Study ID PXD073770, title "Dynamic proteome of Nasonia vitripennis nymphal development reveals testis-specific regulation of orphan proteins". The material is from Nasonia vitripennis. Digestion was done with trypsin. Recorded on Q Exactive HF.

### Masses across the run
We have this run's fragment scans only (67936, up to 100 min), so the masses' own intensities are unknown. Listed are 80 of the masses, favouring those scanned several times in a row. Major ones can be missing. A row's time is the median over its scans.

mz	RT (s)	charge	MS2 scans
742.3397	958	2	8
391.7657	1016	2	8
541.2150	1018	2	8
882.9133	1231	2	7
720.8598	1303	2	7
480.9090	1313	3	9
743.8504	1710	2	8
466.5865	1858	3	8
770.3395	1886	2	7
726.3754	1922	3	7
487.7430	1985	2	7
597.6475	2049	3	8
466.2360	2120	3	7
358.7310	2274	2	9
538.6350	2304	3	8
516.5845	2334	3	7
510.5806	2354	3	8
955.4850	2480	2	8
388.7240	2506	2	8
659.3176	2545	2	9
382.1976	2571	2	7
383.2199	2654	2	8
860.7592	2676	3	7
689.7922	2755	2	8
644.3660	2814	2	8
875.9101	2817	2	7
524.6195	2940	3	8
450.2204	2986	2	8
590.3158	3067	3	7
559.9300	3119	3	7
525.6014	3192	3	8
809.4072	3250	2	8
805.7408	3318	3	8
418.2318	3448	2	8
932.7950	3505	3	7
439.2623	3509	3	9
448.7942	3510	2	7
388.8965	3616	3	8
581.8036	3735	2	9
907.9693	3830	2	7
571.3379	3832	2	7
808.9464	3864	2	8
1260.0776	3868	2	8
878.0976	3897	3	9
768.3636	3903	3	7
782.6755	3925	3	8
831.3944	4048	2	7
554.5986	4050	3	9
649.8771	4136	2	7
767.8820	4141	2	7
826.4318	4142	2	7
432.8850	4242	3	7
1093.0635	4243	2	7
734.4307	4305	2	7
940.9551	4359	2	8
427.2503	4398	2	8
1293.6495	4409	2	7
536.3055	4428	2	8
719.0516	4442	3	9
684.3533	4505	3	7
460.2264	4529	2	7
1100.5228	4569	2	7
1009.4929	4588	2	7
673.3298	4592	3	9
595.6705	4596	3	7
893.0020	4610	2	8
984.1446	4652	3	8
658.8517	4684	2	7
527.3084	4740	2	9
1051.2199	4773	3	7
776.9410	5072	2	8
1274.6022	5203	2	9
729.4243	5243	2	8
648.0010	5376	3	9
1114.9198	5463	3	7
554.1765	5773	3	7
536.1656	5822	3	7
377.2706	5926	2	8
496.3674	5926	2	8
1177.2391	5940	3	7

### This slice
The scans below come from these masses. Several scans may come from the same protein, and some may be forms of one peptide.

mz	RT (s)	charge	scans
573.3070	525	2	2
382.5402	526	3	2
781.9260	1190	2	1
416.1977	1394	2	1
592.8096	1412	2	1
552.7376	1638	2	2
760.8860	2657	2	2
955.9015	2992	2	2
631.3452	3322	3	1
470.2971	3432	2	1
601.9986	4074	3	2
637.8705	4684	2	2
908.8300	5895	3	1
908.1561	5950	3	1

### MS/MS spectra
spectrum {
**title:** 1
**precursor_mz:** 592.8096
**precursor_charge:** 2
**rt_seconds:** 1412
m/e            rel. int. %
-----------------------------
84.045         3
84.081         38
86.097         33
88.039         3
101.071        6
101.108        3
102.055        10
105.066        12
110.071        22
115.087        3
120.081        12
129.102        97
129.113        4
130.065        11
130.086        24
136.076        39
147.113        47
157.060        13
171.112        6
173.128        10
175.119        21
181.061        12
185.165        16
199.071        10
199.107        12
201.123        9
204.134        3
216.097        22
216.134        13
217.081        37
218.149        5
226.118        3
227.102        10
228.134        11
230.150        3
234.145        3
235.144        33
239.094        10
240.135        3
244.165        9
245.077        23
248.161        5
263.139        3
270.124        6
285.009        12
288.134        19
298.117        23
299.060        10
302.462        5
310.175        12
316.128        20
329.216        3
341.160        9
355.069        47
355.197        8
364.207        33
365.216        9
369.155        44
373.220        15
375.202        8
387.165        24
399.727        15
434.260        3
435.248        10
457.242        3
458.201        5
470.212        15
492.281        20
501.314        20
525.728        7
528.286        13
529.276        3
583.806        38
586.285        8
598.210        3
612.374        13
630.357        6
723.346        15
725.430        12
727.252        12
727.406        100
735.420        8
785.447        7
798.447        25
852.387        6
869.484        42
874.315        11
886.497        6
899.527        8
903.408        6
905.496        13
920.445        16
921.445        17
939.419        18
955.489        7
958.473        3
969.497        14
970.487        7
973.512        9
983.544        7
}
Suggested sequence: EWAAPEKPTR, probability 99%
Protein: Aldehyde dehydrogenase domain-containing protein (100113596, A0A7M7QCP6)
Peak labels: y1 +R = 175.119, y3 +PT = 373.220, y4 +K = 501.314, y5 +E = 630.357, y6 +P = 727.406, y6(2+) = 364.207, y7 +A = 798.447, y7(2+) = 399.727, y8 +A = 869.484, y8(2+) = 435.248, y9(2+) +W = 528.286, b2 +EW = 316.128, b3 +A = 387.165, b4 +A = 458.201, b2-H2O = 298.117, b3-H2O = 369.155, a1 = 102.055, a2 = 288.134, p-H2O(2+) = 583.806, AAP internal = 240.135, PEK internal = 355.197, imm(E-H2O) = 84.045, imm(K-NH3) = 84.081, imm(K) = 101.108, imm(R) = 129.113

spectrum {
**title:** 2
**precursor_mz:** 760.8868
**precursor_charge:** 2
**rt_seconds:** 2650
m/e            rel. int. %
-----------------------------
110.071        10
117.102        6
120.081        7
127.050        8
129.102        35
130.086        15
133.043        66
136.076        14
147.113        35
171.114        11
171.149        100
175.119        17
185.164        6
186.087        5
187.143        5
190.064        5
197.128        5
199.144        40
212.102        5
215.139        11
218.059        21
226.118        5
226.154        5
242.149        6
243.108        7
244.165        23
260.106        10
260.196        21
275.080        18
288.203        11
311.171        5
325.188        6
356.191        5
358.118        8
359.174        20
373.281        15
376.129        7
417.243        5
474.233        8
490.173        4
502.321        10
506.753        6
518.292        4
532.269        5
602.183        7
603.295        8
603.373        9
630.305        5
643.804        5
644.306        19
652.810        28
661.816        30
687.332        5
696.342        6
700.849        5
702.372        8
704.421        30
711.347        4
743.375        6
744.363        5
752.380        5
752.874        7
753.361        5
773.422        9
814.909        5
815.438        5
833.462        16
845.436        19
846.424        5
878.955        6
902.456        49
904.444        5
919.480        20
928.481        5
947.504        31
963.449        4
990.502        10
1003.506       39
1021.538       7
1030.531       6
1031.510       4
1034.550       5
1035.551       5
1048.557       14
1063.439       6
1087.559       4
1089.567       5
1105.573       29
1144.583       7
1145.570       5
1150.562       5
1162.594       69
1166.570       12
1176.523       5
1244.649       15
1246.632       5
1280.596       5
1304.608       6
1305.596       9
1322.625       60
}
Suggested sequence: VVC[Carbamidomethyl]GGTNETTELLK, probability 99%
Protein: Aldehyde dehydrogenase domain-containing protein (100113596, A0A7M7QCP6)
Peak labels: y1 +K = 147.113, y2 +L = 260.196, y3 +L = 373.281, y4 +E = 502.321, y5 +T = 603.373, y6 +T = 704.421, y7 +E = 833.462, y8 +N = 947.504, y9 +T = 1048.557, y10 +G = 1105.573, y11 +G = 1162.594, y12 +C[Carbamidomethyl] = 1322.625, y12(2+) = 661.816, y13(2+) +V = 711.347, b2 +VV = 199.144, b3 +C[Carbamidomethyl] = 359.174, y1-H2O = 129.102, y1-NH3 = 130.086, y10-H2O = 1087.559, y11-H2O = 1144.583, y11-NH3 = 1145.570, y12-H2O = 1304.608, y12-NH3 = 1305.596, y12-H2O(2+) = 652.810, a2 = 171.149, C[Carbamidomethyl]G-CO internal = 190.064, C[Carbamidomethyl]G internal = 218.059, VC[Carbamidomethyl] internal = 260.106, C[Carbamidomethyl]GG internal = 275.080, C[Carbamidomethyl]GGT internal = 376.129, imm(C(cam)) = 133.043

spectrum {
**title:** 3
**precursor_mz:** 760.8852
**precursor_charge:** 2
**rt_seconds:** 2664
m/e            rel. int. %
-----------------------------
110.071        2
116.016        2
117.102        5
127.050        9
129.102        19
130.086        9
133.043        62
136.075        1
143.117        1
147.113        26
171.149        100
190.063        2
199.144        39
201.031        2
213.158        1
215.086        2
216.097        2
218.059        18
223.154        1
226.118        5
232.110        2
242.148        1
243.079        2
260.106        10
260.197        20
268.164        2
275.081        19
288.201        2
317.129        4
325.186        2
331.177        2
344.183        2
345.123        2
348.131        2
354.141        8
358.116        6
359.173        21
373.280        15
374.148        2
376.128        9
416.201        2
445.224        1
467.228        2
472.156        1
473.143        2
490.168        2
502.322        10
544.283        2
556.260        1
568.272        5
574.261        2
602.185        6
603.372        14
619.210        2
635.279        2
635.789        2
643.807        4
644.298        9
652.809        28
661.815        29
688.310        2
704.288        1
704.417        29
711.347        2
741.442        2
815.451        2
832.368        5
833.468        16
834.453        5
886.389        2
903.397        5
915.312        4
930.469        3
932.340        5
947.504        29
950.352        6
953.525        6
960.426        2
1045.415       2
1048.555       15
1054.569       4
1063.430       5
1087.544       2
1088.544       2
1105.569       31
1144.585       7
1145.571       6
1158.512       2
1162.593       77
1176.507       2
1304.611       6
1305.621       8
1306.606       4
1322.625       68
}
The same precursor as scan 2 and at about the same time. Shared peaks include that scan's y7, y8, y9, y10, y11, y12, y12(2+) and y13(2+).
Suggested sequence: VVC[Carbamidomethyl]GGTNETTELLK, probability 99%
Protein: Aldehyde dehydrogenase domain-containing protein (100113596, A0A7M7QCP6)
Peak labels: y1 +K = 147.113, y2 +L = 260.197, y3 +L = 373.280, y4 +E = 502.322, y5 +T = 603.372, y6 +T = 704.417, y7 +E = 833.468, y8 +N = 947.504, y9 +T = 1048.555, y10 +G = 1105.569, y11 +G = 1162.593, y12 +C[Carbamidomethyl] = 1322.625, y12(2+) = 661.815, y13(2+) +V = 711.347, b2 +VV = 199.144, b3 +C[Carbamidomethyl] = 359.173, b6 +GGT = 574.261, b7 +N = 688.310, y1-H2O = 129.102, y1-NH3 = 130.086, y7-H2O = 815.451, y8-NH3 = 930.469, y10-NH3 = 1088.544, y10-H2O(2+) = 544.283, y11-H2O = 1144.585, y11-NH3 = 1145.571, y12-H2O = 1304.611, y12-H2O(2+) = 652.809, b6-H2O = 556.260, a2 = 171.149, a3 = 331.177, C[Carbamidomethyl]G-CO internal = 190.063, TN internal = 216.097, C[Carbamidomethyl]G internal = 218.059, VC[Carbamidomethyl]-CO internal = 232.110, VC[Carbamidomethyl] internal = 260.106, C[Carbamidomethyl]GG internal = 275.081, VC[Carbamidomethyl]G internal = 317.129, TEL internal = 344.183, VC[Carbamidomethyl]GG internal = 374.148, C[Carbamidomethyl]GGT internal = 376.128, imm(C(cam)) = 133.043, y12-H2O M+1 = 1305.621

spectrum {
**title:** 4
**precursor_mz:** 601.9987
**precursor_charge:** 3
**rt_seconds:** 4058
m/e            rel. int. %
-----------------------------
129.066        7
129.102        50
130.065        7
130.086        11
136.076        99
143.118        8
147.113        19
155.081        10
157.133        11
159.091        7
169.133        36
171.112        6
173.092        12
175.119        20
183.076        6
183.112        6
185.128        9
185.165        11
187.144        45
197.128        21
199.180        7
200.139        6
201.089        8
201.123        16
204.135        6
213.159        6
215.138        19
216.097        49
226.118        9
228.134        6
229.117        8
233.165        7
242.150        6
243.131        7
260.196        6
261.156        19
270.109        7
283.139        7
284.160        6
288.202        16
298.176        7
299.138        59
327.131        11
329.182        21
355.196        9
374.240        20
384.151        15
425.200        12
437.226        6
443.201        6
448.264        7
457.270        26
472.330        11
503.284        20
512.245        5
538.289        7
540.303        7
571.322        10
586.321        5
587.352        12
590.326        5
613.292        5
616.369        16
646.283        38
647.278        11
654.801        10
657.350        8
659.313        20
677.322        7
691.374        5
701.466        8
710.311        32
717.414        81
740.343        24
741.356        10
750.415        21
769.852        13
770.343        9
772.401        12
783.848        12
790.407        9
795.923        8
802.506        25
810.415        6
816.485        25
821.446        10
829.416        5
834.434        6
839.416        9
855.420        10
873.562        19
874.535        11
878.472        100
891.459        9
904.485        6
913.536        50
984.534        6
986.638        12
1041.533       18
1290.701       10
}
Suggested sequence: EASNKFLTPVTLELGGK, probability 99%
Protein: Aldehyde dehydrogenase domain-containing protein (100113596, A0A7M7QCP6)
Peak labels: y1 +K = 147.113, y2 +G = 204.135, y3 +G = 261.156, y4 +L = 374.240, y5 +E = 503.284, y6 +L = 616.369, y7 +T = 717.414, y8 +V = 816.485, y9 +P = 913.536, y9(2+) = 457.270, b2 +EA = 201.089, b6 = 677.322, b7 +L = 790.407, b8 +T = 891.459, y1-H2O = 129.102, y1-NH3 = 130.086, y9-H2O(2+) = 448.264, b2-H2O = 183.076, b3-H2O = 270.109, b4-H2O = 384.151, b5-H2O = 512.245, b6-H2O = 659.313, b7-H2O = 772.401, b8-H2O(2+) = 437.226, a2 = 173.092, LGG internal = 228.134, TPV internal = 298.176, PVTLE internal = 540.303
Looks chimeric with: YYGAYDLLAR (2+), giving y1 = 175.119, y5 = 587.352, y6 = 750.415, y8 = 878.472, y9 = 1041.533

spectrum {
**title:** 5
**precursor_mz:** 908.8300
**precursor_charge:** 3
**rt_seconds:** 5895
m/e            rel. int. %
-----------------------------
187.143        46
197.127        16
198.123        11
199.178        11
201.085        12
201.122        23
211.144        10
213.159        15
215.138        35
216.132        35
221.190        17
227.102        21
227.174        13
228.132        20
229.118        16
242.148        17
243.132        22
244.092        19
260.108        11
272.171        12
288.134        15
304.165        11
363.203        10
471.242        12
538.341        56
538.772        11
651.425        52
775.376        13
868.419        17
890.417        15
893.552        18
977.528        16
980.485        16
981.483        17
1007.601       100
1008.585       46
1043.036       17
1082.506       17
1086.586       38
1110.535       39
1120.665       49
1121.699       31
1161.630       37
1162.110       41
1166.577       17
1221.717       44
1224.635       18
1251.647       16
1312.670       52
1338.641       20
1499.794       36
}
Suggested sequence: SKFENYVLEIDYTINEIIHLLR as its M+2 isotope, probability 99%
Protein: Aldehyde dehydrogenase domain-containing protein (100113596, A0A7M7QCP6)
Peak labels: y4 = 538.341, y5 +I = 651.425, y7 +EI = 893.552, y8 +N = 1007.601, y9 +I = 1120.665, y10 +T = 1221.717, y12 +DY = 1499.794, y16(2+) = 977.528, b2 +SK = 216.132, b3 +F = 363.203, b7 = 868.419, b8 +L = 981.483, b9 +E = 1110.535, b11 +ID = 1338.641, b2-H2O = 198.123, LEID internal = 471.242

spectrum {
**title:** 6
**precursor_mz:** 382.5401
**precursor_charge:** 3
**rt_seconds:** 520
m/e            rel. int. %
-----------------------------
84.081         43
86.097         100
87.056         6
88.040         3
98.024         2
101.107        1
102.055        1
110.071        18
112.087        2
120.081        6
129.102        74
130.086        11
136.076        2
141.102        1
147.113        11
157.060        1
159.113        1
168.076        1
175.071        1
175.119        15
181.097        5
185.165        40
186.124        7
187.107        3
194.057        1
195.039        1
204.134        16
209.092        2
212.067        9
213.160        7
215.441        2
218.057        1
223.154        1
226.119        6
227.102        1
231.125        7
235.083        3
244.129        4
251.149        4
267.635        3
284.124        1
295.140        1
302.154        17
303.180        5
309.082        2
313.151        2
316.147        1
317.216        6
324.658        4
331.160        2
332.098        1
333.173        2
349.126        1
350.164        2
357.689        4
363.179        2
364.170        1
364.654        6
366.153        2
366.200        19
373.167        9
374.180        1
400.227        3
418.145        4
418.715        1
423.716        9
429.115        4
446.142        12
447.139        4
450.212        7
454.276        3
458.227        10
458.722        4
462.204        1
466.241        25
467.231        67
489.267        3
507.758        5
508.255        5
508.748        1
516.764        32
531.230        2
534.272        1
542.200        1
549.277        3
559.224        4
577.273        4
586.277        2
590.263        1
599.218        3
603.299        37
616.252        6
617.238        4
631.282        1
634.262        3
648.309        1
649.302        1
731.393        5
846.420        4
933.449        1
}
Suggested sequence: IVSDKHYQR, probability 99%
Protein: Aldehyde dehydrogenase domain-containing protein (100113596, A0A7M7QCP6)
Peak labels: y1 +R = 175.119, y2 +Q = 303.180, y3 +Y = 466.241, y4 +H = 603.299, y4(2+) = 302.154, y5 +K = 731.393, y5(2+) = 366.200, y6 +D = 846.420, y6(2+) = 423.716, y7 +S = 933.449, y7(2+) = 467.231, y8(2+) +V = 516.764, b2 +IV = 213.160, y4-NH3 = 586.277, y5-NH3(2+) = 357.689, y7-H2O(2+) = 458.227, y7-NH3(2+) = 458.722, y8-H2O(2+) = 507.758, y8-NH3(2+) = 508.255, a2 = 185.165, VS-CO internal = 159.113, VS internal = 187.107, DK internal = 244.129, SDK-H2O internal = 313.151, SDK internal = 331.160, imm(K-NH3) = 84.081, imm(L/I) = 86.097, imm(D) = 88.040, imm(K) = 101.107, imm(H) = 110.071, imm(R-NH3) = 112.087, imm(Y) = 136.076

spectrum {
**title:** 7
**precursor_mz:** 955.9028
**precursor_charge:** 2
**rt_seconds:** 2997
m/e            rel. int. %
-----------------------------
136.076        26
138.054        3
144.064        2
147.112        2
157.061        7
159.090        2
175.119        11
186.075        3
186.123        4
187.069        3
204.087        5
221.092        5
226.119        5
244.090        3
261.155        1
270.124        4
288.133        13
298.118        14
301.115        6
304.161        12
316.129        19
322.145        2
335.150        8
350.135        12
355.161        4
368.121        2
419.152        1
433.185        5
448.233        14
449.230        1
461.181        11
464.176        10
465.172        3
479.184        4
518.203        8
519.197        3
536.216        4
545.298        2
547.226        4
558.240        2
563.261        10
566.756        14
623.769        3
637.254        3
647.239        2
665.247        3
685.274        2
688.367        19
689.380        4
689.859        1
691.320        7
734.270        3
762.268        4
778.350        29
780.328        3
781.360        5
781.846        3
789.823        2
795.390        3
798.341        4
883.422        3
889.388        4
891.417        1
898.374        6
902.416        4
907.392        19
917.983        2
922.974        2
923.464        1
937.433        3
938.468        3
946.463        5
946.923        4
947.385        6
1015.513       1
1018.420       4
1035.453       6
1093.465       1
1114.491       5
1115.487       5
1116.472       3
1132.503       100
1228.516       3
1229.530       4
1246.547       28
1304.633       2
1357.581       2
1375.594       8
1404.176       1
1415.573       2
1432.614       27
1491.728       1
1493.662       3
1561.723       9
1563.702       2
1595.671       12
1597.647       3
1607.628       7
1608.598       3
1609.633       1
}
Suggested sequence: EWYGENPQESQDLC[Carbamidomethyl]R, probability 99%
Protein: Aldehyde dehydrogenase domain-containing protein (100113596, A0A7M7QCP6)
Peak labels: y1 +R = 175.119, y2 +C[Carbamidomethyl] = 335.150, y3 +L = 448.233, y4 +D = 563.261, y5 +Q = 691.320, y6 +S = 778.350, y7 +E = 907.392, y8 +Q = 1035.453, y9 +P = 1132.503, y9(2+) = 566.756, y10 +N = 1246.547, y11 +E = 1375.594, y12 +G = 1432.614, y13 +Y = 1595.671, y13(2+) = 798.341, b2 +EW = 316.129, b4 +YG = 536.216, y7-H2O = 889.388, y8-NH3 = 1018.420, y9-H2O = 1114.491, y9-NH3 = 1115.487, y9-NH3(2+) = 558.240, y10-NH3 = 1229.530, y11-H2O = 1357.581, y12-NH3 = 1415.573, y13-NH3(2+) = 789.823, b2-H2O = 298.118, b3-H2O = 461.181, b4-H2O = 518.203, b5-H2O = 647.239, b6-NH3 = 762.268, a2 = 288.133, p-NH3(2+) = 947.385, GE internal = 187.069, YG internal = 221.092, PQ internal = 226.119, GEN internal = 301.115, YGE internal = 350.135, PQE internal = 355.161, YGEN internal = 464.176, PQESQD internal = 685.274, imm(Y) = 136.076, imm(W) = 159.090

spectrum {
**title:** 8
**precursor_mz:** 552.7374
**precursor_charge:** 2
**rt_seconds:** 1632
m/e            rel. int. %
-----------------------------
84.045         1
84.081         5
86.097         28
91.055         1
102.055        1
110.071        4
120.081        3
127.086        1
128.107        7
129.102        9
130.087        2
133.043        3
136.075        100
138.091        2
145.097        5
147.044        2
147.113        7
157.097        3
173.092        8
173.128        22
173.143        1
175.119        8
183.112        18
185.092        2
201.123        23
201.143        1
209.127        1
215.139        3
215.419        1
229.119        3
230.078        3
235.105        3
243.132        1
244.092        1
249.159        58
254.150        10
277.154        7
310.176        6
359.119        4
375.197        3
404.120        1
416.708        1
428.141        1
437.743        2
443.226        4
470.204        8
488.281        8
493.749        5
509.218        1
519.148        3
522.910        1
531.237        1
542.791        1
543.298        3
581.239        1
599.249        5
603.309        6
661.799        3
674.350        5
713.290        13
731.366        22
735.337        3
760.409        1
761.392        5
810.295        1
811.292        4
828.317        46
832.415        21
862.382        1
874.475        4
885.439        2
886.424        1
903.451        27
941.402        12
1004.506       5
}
Suggested sequence: YLDNEC[Carbamidomethyl]YK, probability 99%
Protein: Aldehyde dehydrogenase domain-containing protein (100113596, A0A7M7QCP6)
Peak labels: y1 +K = 147.113, y2 +Y = 310.176, y3 +C[Carbamidomethyl] = 470.204, y4 +E = 599.249, y5 +N = 713.290, y6 +D = 828.317, y7 +L = 941.402, b2 +YL = 277.154, y1-H2O = 129.102, y1-NH3 = 130.087, y4-H2O = 581.239, y6-NH3 = 811.292, a2 = 249.159, LD internal = 229.119, DN internal = 230.078, NE internal = 244.092, DNE internal = 359.119, NEC[Carbamidomethyl] internal = 404.120, DNEC[Carbamidomethyl] internal = 519.148, imm(E-H2O) = 84.045, imm(K-NH3) = 84.081, imm(L/I) = 86.097, imm(E) = 102.055, imm(C(cam)) = 133.043, imm(Y) = 136.075
Looks chimeric with: VTATGADLAER (2+), giving y1 = 175.119, b2 = 201.123, y3 = 375.197, y4 = 488.281, y5 = 603.309, y6 = 674.350, y7 = 731.366, y8 = 832.415, y9 = 903.451, y10 = 1004.506

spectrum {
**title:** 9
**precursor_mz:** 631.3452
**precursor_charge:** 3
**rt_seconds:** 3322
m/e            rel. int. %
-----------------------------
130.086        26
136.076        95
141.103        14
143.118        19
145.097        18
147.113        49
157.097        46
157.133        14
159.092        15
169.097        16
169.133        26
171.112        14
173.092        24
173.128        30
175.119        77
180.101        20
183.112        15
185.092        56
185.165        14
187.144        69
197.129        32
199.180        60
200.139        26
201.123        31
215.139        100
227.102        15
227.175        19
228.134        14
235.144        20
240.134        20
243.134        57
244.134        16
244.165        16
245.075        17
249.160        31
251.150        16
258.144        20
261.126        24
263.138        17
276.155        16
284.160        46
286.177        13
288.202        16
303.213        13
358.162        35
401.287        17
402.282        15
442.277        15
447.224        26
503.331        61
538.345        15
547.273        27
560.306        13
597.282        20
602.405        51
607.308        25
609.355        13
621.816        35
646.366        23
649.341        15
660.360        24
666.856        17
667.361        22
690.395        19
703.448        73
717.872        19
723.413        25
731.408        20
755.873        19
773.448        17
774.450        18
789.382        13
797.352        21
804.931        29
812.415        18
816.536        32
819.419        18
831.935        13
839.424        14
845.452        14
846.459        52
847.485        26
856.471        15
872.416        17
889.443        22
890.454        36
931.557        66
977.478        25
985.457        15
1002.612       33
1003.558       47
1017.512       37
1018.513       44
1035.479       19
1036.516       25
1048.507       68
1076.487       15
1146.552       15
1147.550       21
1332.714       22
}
Suggested sequence: SPVYIDNTADLTVTVKR, probability 99%
Protein: Aldehyde dehydrogenase domain-containing protein (100113596, A0A7M7QCP6)
Peak labels: y1 +R = 175.119, y2 +K = 303.213, y3 +V = 402.282, y4 +T = 503.331, y5 +V = 602.405, y6 +T = 703.448, y7 +L = 816.536, y8 +D = 931.557, y9 +A = 1002.612, y11(2+) +NT = 609.355, y12 +D = 1332.714, y12(2+) = 666.856, y13(2+) +I = 723.413, y14(2+) +Y = 804.931, b2 +SP = 185.092, b3 +V = 284.160, b4 +Y = 447.224, b5 +I = 560.306, b7 +DN = 789.382, b10 +TAD = 1076.487, y15-H2O(2+) = 845.452, b8-H2O = 872.416, a2 = 157.097, imm(Y) = 136.076, y12(2+) M+1 = 667.361

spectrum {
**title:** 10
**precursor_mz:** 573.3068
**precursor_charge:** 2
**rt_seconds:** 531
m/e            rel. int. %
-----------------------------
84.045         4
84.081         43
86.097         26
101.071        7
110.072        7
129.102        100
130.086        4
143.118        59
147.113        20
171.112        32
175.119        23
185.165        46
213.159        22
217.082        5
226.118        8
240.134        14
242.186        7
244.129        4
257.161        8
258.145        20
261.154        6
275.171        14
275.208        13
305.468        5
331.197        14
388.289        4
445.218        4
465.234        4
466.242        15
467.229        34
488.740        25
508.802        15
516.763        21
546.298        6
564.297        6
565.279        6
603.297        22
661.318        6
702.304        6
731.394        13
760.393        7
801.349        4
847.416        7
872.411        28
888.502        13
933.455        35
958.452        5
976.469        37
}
The same neutral mass as scan 6, at another charge and at about the same time. Recurring here: that scan's b2, y1, y3, y4, y5, y7, y7(2+) and y8(2+).
Suggested sequence: IVSDKHYQR, probability 99%
Protein: Aldehyde dehydrogenase domain-containing protein (100113596, A0A7M7QCP6)
Peak labels: y1 +R = 175.119, y3 +YQ = 466.242, y4 +H = 603.297, y5 +K = 731.394, y7 +SD = 933.455, y7(2+) = 467.229, y8(2+) +V = 516.763, b2 +IV = 213.159, a2 = 185.165, p-H2O(2+) = 564.297, imm(Q-NH3) = 84.045, imm(K-NH3) = 84.081, imm(L/I) = 86.097, imm(Q) = 101.071, imm(H) = 110.072
Looks chimeric with: AVSEVDRDQK (2+), giving y1 = 147.113, b2 = 171.112, b3 = 258.145, y2 = 275.171, y4 = 546.298, y6 = 760.393, b8 = 872.411, y8 = 976.469

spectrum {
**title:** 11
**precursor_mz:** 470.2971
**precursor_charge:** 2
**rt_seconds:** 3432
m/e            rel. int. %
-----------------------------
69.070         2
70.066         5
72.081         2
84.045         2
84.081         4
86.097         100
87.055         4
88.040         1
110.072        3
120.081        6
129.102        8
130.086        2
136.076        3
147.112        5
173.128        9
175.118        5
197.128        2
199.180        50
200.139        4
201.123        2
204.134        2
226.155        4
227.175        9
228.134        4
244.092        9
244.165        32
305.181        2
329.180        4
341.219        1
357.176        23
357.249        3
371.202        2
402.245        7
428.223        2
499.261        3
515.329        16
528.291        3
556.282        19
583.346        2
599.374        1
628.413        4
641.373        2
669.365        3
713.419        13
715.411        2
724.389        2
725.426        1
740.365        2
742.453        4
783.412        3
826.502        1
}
Suggested sequence: LINELIPK, probability 99%
Protein: Aldehyde dehydrogenase domain-containing protein (100113596, A0A7M7QCP6)
Peak labels: y1 +K = 147.112, y2 +P = 244.165, y3 +I = 357.249, y5 +EL = 599.374, y6 +N = 713.419, y7 +I = 826.502, b2 +LI = 227.175, b3 +N = 341.219, b5 +EL = 583.346, y1-H2O = 129.102, y1-NH3 = 130.086, y2-H2O = 226.155, a2 = 199.180, IN-CO internal = 200.139, IN internal = 228.134, NE internal = 244.092, INE internal = 357.176, imm(P) = 70.066, imm(E-H2O) = 84.045, imm(K-NH3) = 84.081, imm(L/I) = 86.097, imm(N) = 87.055
Looks chimeric with: RVDGAGINIINLR (3+), giving y1 = 175.118, b3 = 371.202, y3 = 402.245, b4 = 428.223, b5 = 499.261, y4 = 515.329, b6 = 556.282, y5 = 628.413, b7 = 669.365, y6 = 742.453, b8 = 783.412

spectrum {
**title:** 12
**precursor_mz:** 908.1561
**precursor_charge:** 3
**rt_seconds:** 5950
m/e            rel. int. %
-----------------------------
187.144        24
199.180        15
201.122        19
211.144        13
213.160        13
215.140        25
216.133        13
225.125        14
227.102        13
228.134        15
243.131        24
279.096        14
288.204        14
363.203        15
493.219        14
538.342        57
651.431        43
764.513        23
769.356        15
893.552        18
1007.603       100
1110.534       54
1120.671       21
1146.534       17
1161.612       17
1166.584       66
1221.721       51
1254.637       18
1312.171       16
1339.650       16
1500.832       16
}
Suggested sequence: SKFENYVLEIDYTINEIIHLLR, probability 99%
Protein: Aldehyde dehydrogenase domain-containing protein (100113596, A0A7M7QCP6)
Peak labels: y2 +LR = 288.204, y4 +HL = 538.342, y5 +I = 651.431, y6 +I = 764.513, y7 +E = 893.552, y8 +N = 1007.603, y9 +I = 1120.671, y10 +T = 1221.721, b2 +SK = 216.133, b3 +F = 363.203, b6 +ENY = 769.356, b9 +VLE = 1110.534, TI-CO internal = 187.144, VL internal = 213.160, TI internal = 215.140, IN internal = 228.134, LE internal = 243.131, DY internal = 279.096

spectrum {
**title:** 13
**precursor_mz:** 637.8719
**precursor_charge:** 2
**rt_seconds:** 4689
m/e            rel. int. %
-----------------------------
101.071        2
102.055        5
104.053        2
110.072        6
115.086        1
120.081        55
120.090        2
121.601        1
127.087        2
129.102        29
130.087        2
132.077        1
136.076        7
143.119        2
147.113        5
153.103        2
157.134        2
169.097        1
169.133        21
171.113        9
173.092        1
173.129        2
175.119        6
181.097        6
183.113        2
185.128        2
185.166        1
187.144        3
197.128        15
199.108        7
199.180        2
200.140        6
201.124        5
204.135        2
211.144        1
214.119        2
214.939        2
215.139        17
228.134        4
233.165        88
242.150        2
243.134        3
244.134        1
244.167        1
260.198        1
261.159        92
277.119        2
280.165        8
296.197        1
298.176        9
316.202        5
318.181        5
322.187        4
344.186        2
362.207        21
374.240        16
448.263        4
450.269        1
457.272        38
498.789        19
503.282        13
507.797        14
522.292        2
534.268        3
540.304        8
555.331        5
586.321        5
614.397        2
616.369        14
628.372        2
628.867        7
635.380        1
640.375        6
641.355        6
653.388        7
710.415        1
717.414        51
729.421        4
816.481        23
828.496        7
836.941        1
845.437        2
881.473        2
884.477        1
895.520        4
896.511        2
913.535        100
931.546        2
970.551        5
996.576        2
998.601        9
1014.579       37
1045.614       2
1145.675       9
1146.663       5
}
Compared with scan 4, the neutral mass is about 529.25 Da lighter. Shared peaks include scan 4's y2, y4, y5, y6, y7, y8, y9 and y9(2+). Moved by the same mass: scan 4's b7 to 261.159 (b2 here), b8 to 362.207 (b3 here).
Suggested sequence: FLTPVTLELGGK, probability 99%
Protein: Aldehyde dehydrogenase domain-containing protein (100113596, A0A7M7QCP6)
Peak labels: y1 +K = 147.113, y2 +G = 204.135, y4 +LG = 374.240, y5 +E = 503.282, y6 +L = 616.369, y7 +T = 717.414, y8 +V = 816.481, y9 +P = 913.535, y9(2+) = 457.272, y10(2+) +T = 507.797, b2 +FL = 261.159, b3 +T = 362.207, b9 = 1014.579, y1-H2O = 129.102, y1-NH3 = 130.087, y9-H2O = 895.520, y9-NH3 = 896.511, y9-H2O(2+) = 448.263, y10-H2O(2+) = 498.789, y11-H2O(2+) = 555.331, b9-H2O = 996.576, a2 = 233.165, p-H2O(2+) = 628.867, LG-CO internal = 143.119, PV-CO internal = 169.133, LG internal = 171.113, VT-CO internal = 173.129, TP-H2O internal = 181.097, VT-H2O internal = 183.113, LT-CO internal = 187.144, PV internal = 197.128, TP internal = 199.108, VT internal = 201.124, LT internal = 215.139, LGG internal = 228.134, LE internal = 243.134, TPV-H2O internal = 280.165, TPV internal = 298.176, PVTLE internal = 540.304, PVTLEL internal = 653.388, imm(E) = 102.055, imm(F) = 120.081

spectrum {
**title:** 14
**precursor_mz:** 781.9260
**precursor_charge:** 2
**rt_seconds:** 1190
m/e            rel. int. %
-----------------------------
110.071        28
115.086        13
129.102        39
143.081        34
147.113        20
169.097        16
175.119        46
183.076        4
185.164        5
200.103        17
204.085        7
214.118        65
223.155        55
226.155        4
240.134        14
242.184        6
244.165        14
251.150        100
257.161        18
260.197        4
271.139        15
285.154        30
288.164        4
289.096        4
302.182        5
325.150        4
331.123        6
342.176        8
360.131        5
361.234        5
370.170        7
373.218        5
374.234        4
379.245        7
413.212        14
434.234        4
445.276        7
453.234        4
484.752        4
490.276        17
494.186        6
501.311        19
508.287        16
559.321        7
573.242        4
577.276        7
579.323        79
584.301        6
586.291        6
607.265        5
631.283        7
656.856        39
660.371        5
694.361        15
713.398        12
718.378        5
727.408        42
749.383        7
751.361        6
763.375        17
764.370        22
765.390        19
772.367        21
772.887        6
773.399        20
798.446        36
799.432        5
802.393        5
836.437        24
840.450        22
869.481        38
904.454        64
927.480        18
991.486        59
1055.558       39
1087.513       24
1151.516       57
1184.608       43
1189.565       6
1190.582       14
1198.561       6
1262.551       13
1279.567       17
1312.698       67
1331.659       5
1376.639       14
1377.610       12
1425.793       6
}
Compared with scan 1, the neutral mass is about 378.23 Da heavier. The peaks in common include scan 1's y1, y3, y4, y6, y7 and y8. Shifted by that mass: scan 1's b2 to 694.361 (b5 here), b3 to 765.390 (b6 here), b4 to 836.437 (b7 here).
Suggested sequence: HLKEWAAPEKPTR, probability 99%
Protein: Aldehyde dehydrogenase domain-containing protein (100113596, A0A7M7QCP6)
Peak labels: y1 +R = 175.119, y3 +PT = 373.218, y4 +K = 501.311, y6 +PE = 727.408, y7 +A = 798.446, y8 +A = 869.481, y9 +W = 1055.558, y10 +E = 1184.608, y11 +K = 1312.698, y11(2+) = 656.856, y12 +L = 1425.793, y12(2+) = 713.398, b2 +HL = 251.150, b3 +K = 379.245, b4 +E = 508.287, b5 +W = 694.361, b6 +A = 765.390, b7 +A = 836.437, y10-NH3(2+) = 584.301, b3-H2O = 361.234, b4-H2O = 490.276, a2 = 223.155, p-NH3(2+) = 773.399, AA-CO internal = 115.086, AA internal = 143.081, AP internal = 169.097, KP internal = 226.155, AAP internal = 240.134, LK internal = 242.184, imm(H) = 110.071

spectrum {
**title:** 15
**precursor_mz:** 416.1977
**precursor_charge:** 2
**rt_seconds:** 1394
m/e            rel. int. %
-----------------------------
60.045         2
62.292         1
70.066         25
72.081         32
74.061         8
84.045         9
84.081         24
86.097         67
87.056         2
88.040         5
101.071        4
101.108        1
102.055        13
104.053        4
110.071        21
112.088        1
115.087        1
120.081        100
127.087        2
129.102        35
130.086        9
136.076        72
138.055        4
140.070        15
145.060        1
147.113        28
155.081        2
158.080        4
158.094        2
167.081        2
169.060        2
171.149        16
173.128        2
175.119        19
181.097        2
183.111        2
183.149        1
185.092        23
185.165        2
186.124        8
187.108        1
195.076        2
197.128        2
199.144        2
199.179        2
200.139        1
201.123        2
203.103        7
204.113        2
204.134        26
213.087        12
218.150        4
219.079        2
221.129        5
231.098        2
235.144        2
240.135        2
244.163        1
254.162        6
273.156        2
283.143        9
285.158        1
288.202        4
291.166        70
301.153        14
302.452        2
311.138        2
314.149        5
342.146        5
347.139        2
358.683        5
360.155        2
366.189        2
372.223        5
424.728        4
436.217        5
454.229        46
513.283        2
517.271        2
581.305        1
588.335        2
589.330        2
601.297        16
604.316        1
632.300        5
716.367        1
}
Suggested sequence: ETFYSGK, probability 99%
Protein: Aldehyde dehydrogenase domain-containing protein (100113596, A0A7M7QCP6)
Peak labels: y1 +K = 147.113, y2 +G = 204.134, y3 +S = 291.166, y4 +Y = 454.229, y5 +F = 601.297, y5(2+) = 301.153, b2 +ET = 231.098, y1-H2O = 129.102, y1-NH3 = 130.086, y2-H2O = 186.124, y2-NH3 = 187.108, y3-H2O = 273.156, y4-H2O = 436.217, b2-H2O = 213.087, b3-H2O = 360.155, a1 = 102.055, a2 = 203.103, SG internal = 145.060, FY-CO internal = 283.143, FY internal = 311.138, imm(S) = 60.045, imm(T) = 74.061, imm(E-H2O) = 84.045, imm(K-NH3) = 84.081, imm(K) = 101.108, imm(F) = 120.081, imm(Y) = 136.076

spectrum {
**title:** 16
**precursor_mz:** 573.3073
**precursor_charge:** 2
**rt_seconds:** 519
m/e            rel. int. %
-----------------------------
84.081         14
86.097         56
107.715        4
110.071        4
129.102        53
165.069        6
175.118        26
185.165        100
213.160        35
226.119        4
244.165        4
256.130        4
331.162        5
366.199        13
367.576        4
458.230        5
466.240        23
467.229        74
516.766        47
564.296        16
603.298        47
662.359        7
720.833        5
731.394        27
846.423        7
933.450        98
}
The same precursor as scan 10 and at about the same time. The peaks in common include scan 10's b2, y1, y3, y4, y5, y7, y7(2+) and y8(2+).
Suggested sequence: IVSDKHYQR, probability 99%
Protein: Aldehyde dehydrogenase domain-containing protein (100113596, A0A7M7QCP6)
Peak labels: y1 +R = 175.118, y3 +YQ = 466.240, y4 +H = 603.298, y5 +K = 731.394, y5(2+) = 366.199, y6 +D = 846.423, y7 +S = 933.450, y7(2+) = 467.229, y8(2+) +V = 516.766, b2 +IV = 213.160, y7-H2O(2+) = 458.230, b6-H2O = 662.359, a2 = 185.165, p-H2O(2+) = 564.296, SDK internal = 331.162, imm(K-NH3) = 84.081, imm(L/I) = 86.097, imm(H) = 110.071

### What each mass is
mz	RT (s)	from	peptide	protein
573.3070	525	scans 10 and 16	IVSDKHYQR	Aldehyde dehydrogenase domain-containing protein (A0A7M7QCP6)
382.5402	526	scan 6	IVSDKHYQR	Aldehyde dehydrogenase domain-containing protein (A0A7M7QCP6)
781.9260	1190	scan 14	HLKEWAAPEKPTR	Aldehyde dehydrogenase domain-containing protein (A0A7M7QCP6)
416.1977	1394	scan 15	ETFYSGK	Aldehyde dehydrogenase domain-containing protein (A0A7M7QCP6)
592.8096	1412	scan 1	EWAAPEKPTR	Aldehyde dehydrogenase domain-containing protein (A0A7M7QCP6)
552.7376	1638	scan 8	YLDNEC[Carbamidomethyl]YK	Aldehyde dehydrogenase domain-containing protein (A0A7M7QCP6)
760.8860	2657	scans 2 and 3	VVC[Carbamidomethyl]GGTNETTELLK	Aldehyde dehydrogenase domain-containing protein (A0A7M7QCP6)
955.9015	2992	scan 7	EWYGENPQESQDLC[Carbamidomethyl]R	Aldehyde dehydrogenase domain-containing protein (A0A7M7QCP6)
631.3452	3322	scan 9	SPVYIDNTADLTVTVKR	Aldehyde dehydrogenase domain-containing protein (A0A7M7QCP6)
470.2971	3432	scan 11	LINELIPK	Aldehyde dehydrogenase domain-containing protein (A0A7M7QCP6)
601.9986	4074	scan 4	EASNKFLTPVTLELGGK	Aldehyde dehydrogenase domain-containing protein (A0A7M7QCP6)
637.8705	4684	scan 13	FLTPVTLELGGK	Aldehyde dehydrogenase domain-containing protein (A0A7M7QCP6)
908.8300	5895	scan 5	SKFENYVLEIDYTINEIIHLLR as its M+2 isotope	Aldehyde dehydrogenase domain-containing protein (A0A7M7QCP6)
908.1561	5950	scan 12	SKFENYVLEIDYTINEIIHLLR	Aldehyde dehydrogenase domain-containing protein (A0A7M7QCP6)

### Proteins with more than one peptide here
- Scans 1, 2, 3, 4, 5, 6, 7, 8, 9, 10, 11, 12, 13, 14, 15 and 16: 12 peptides of Aldehyde dehydrogenase domain-containing protein (100113596, A0A7M7QCP6). These scans cover residues 168-174, 210-244, 304-333, 353-386 and 425-448 of its 656 residues.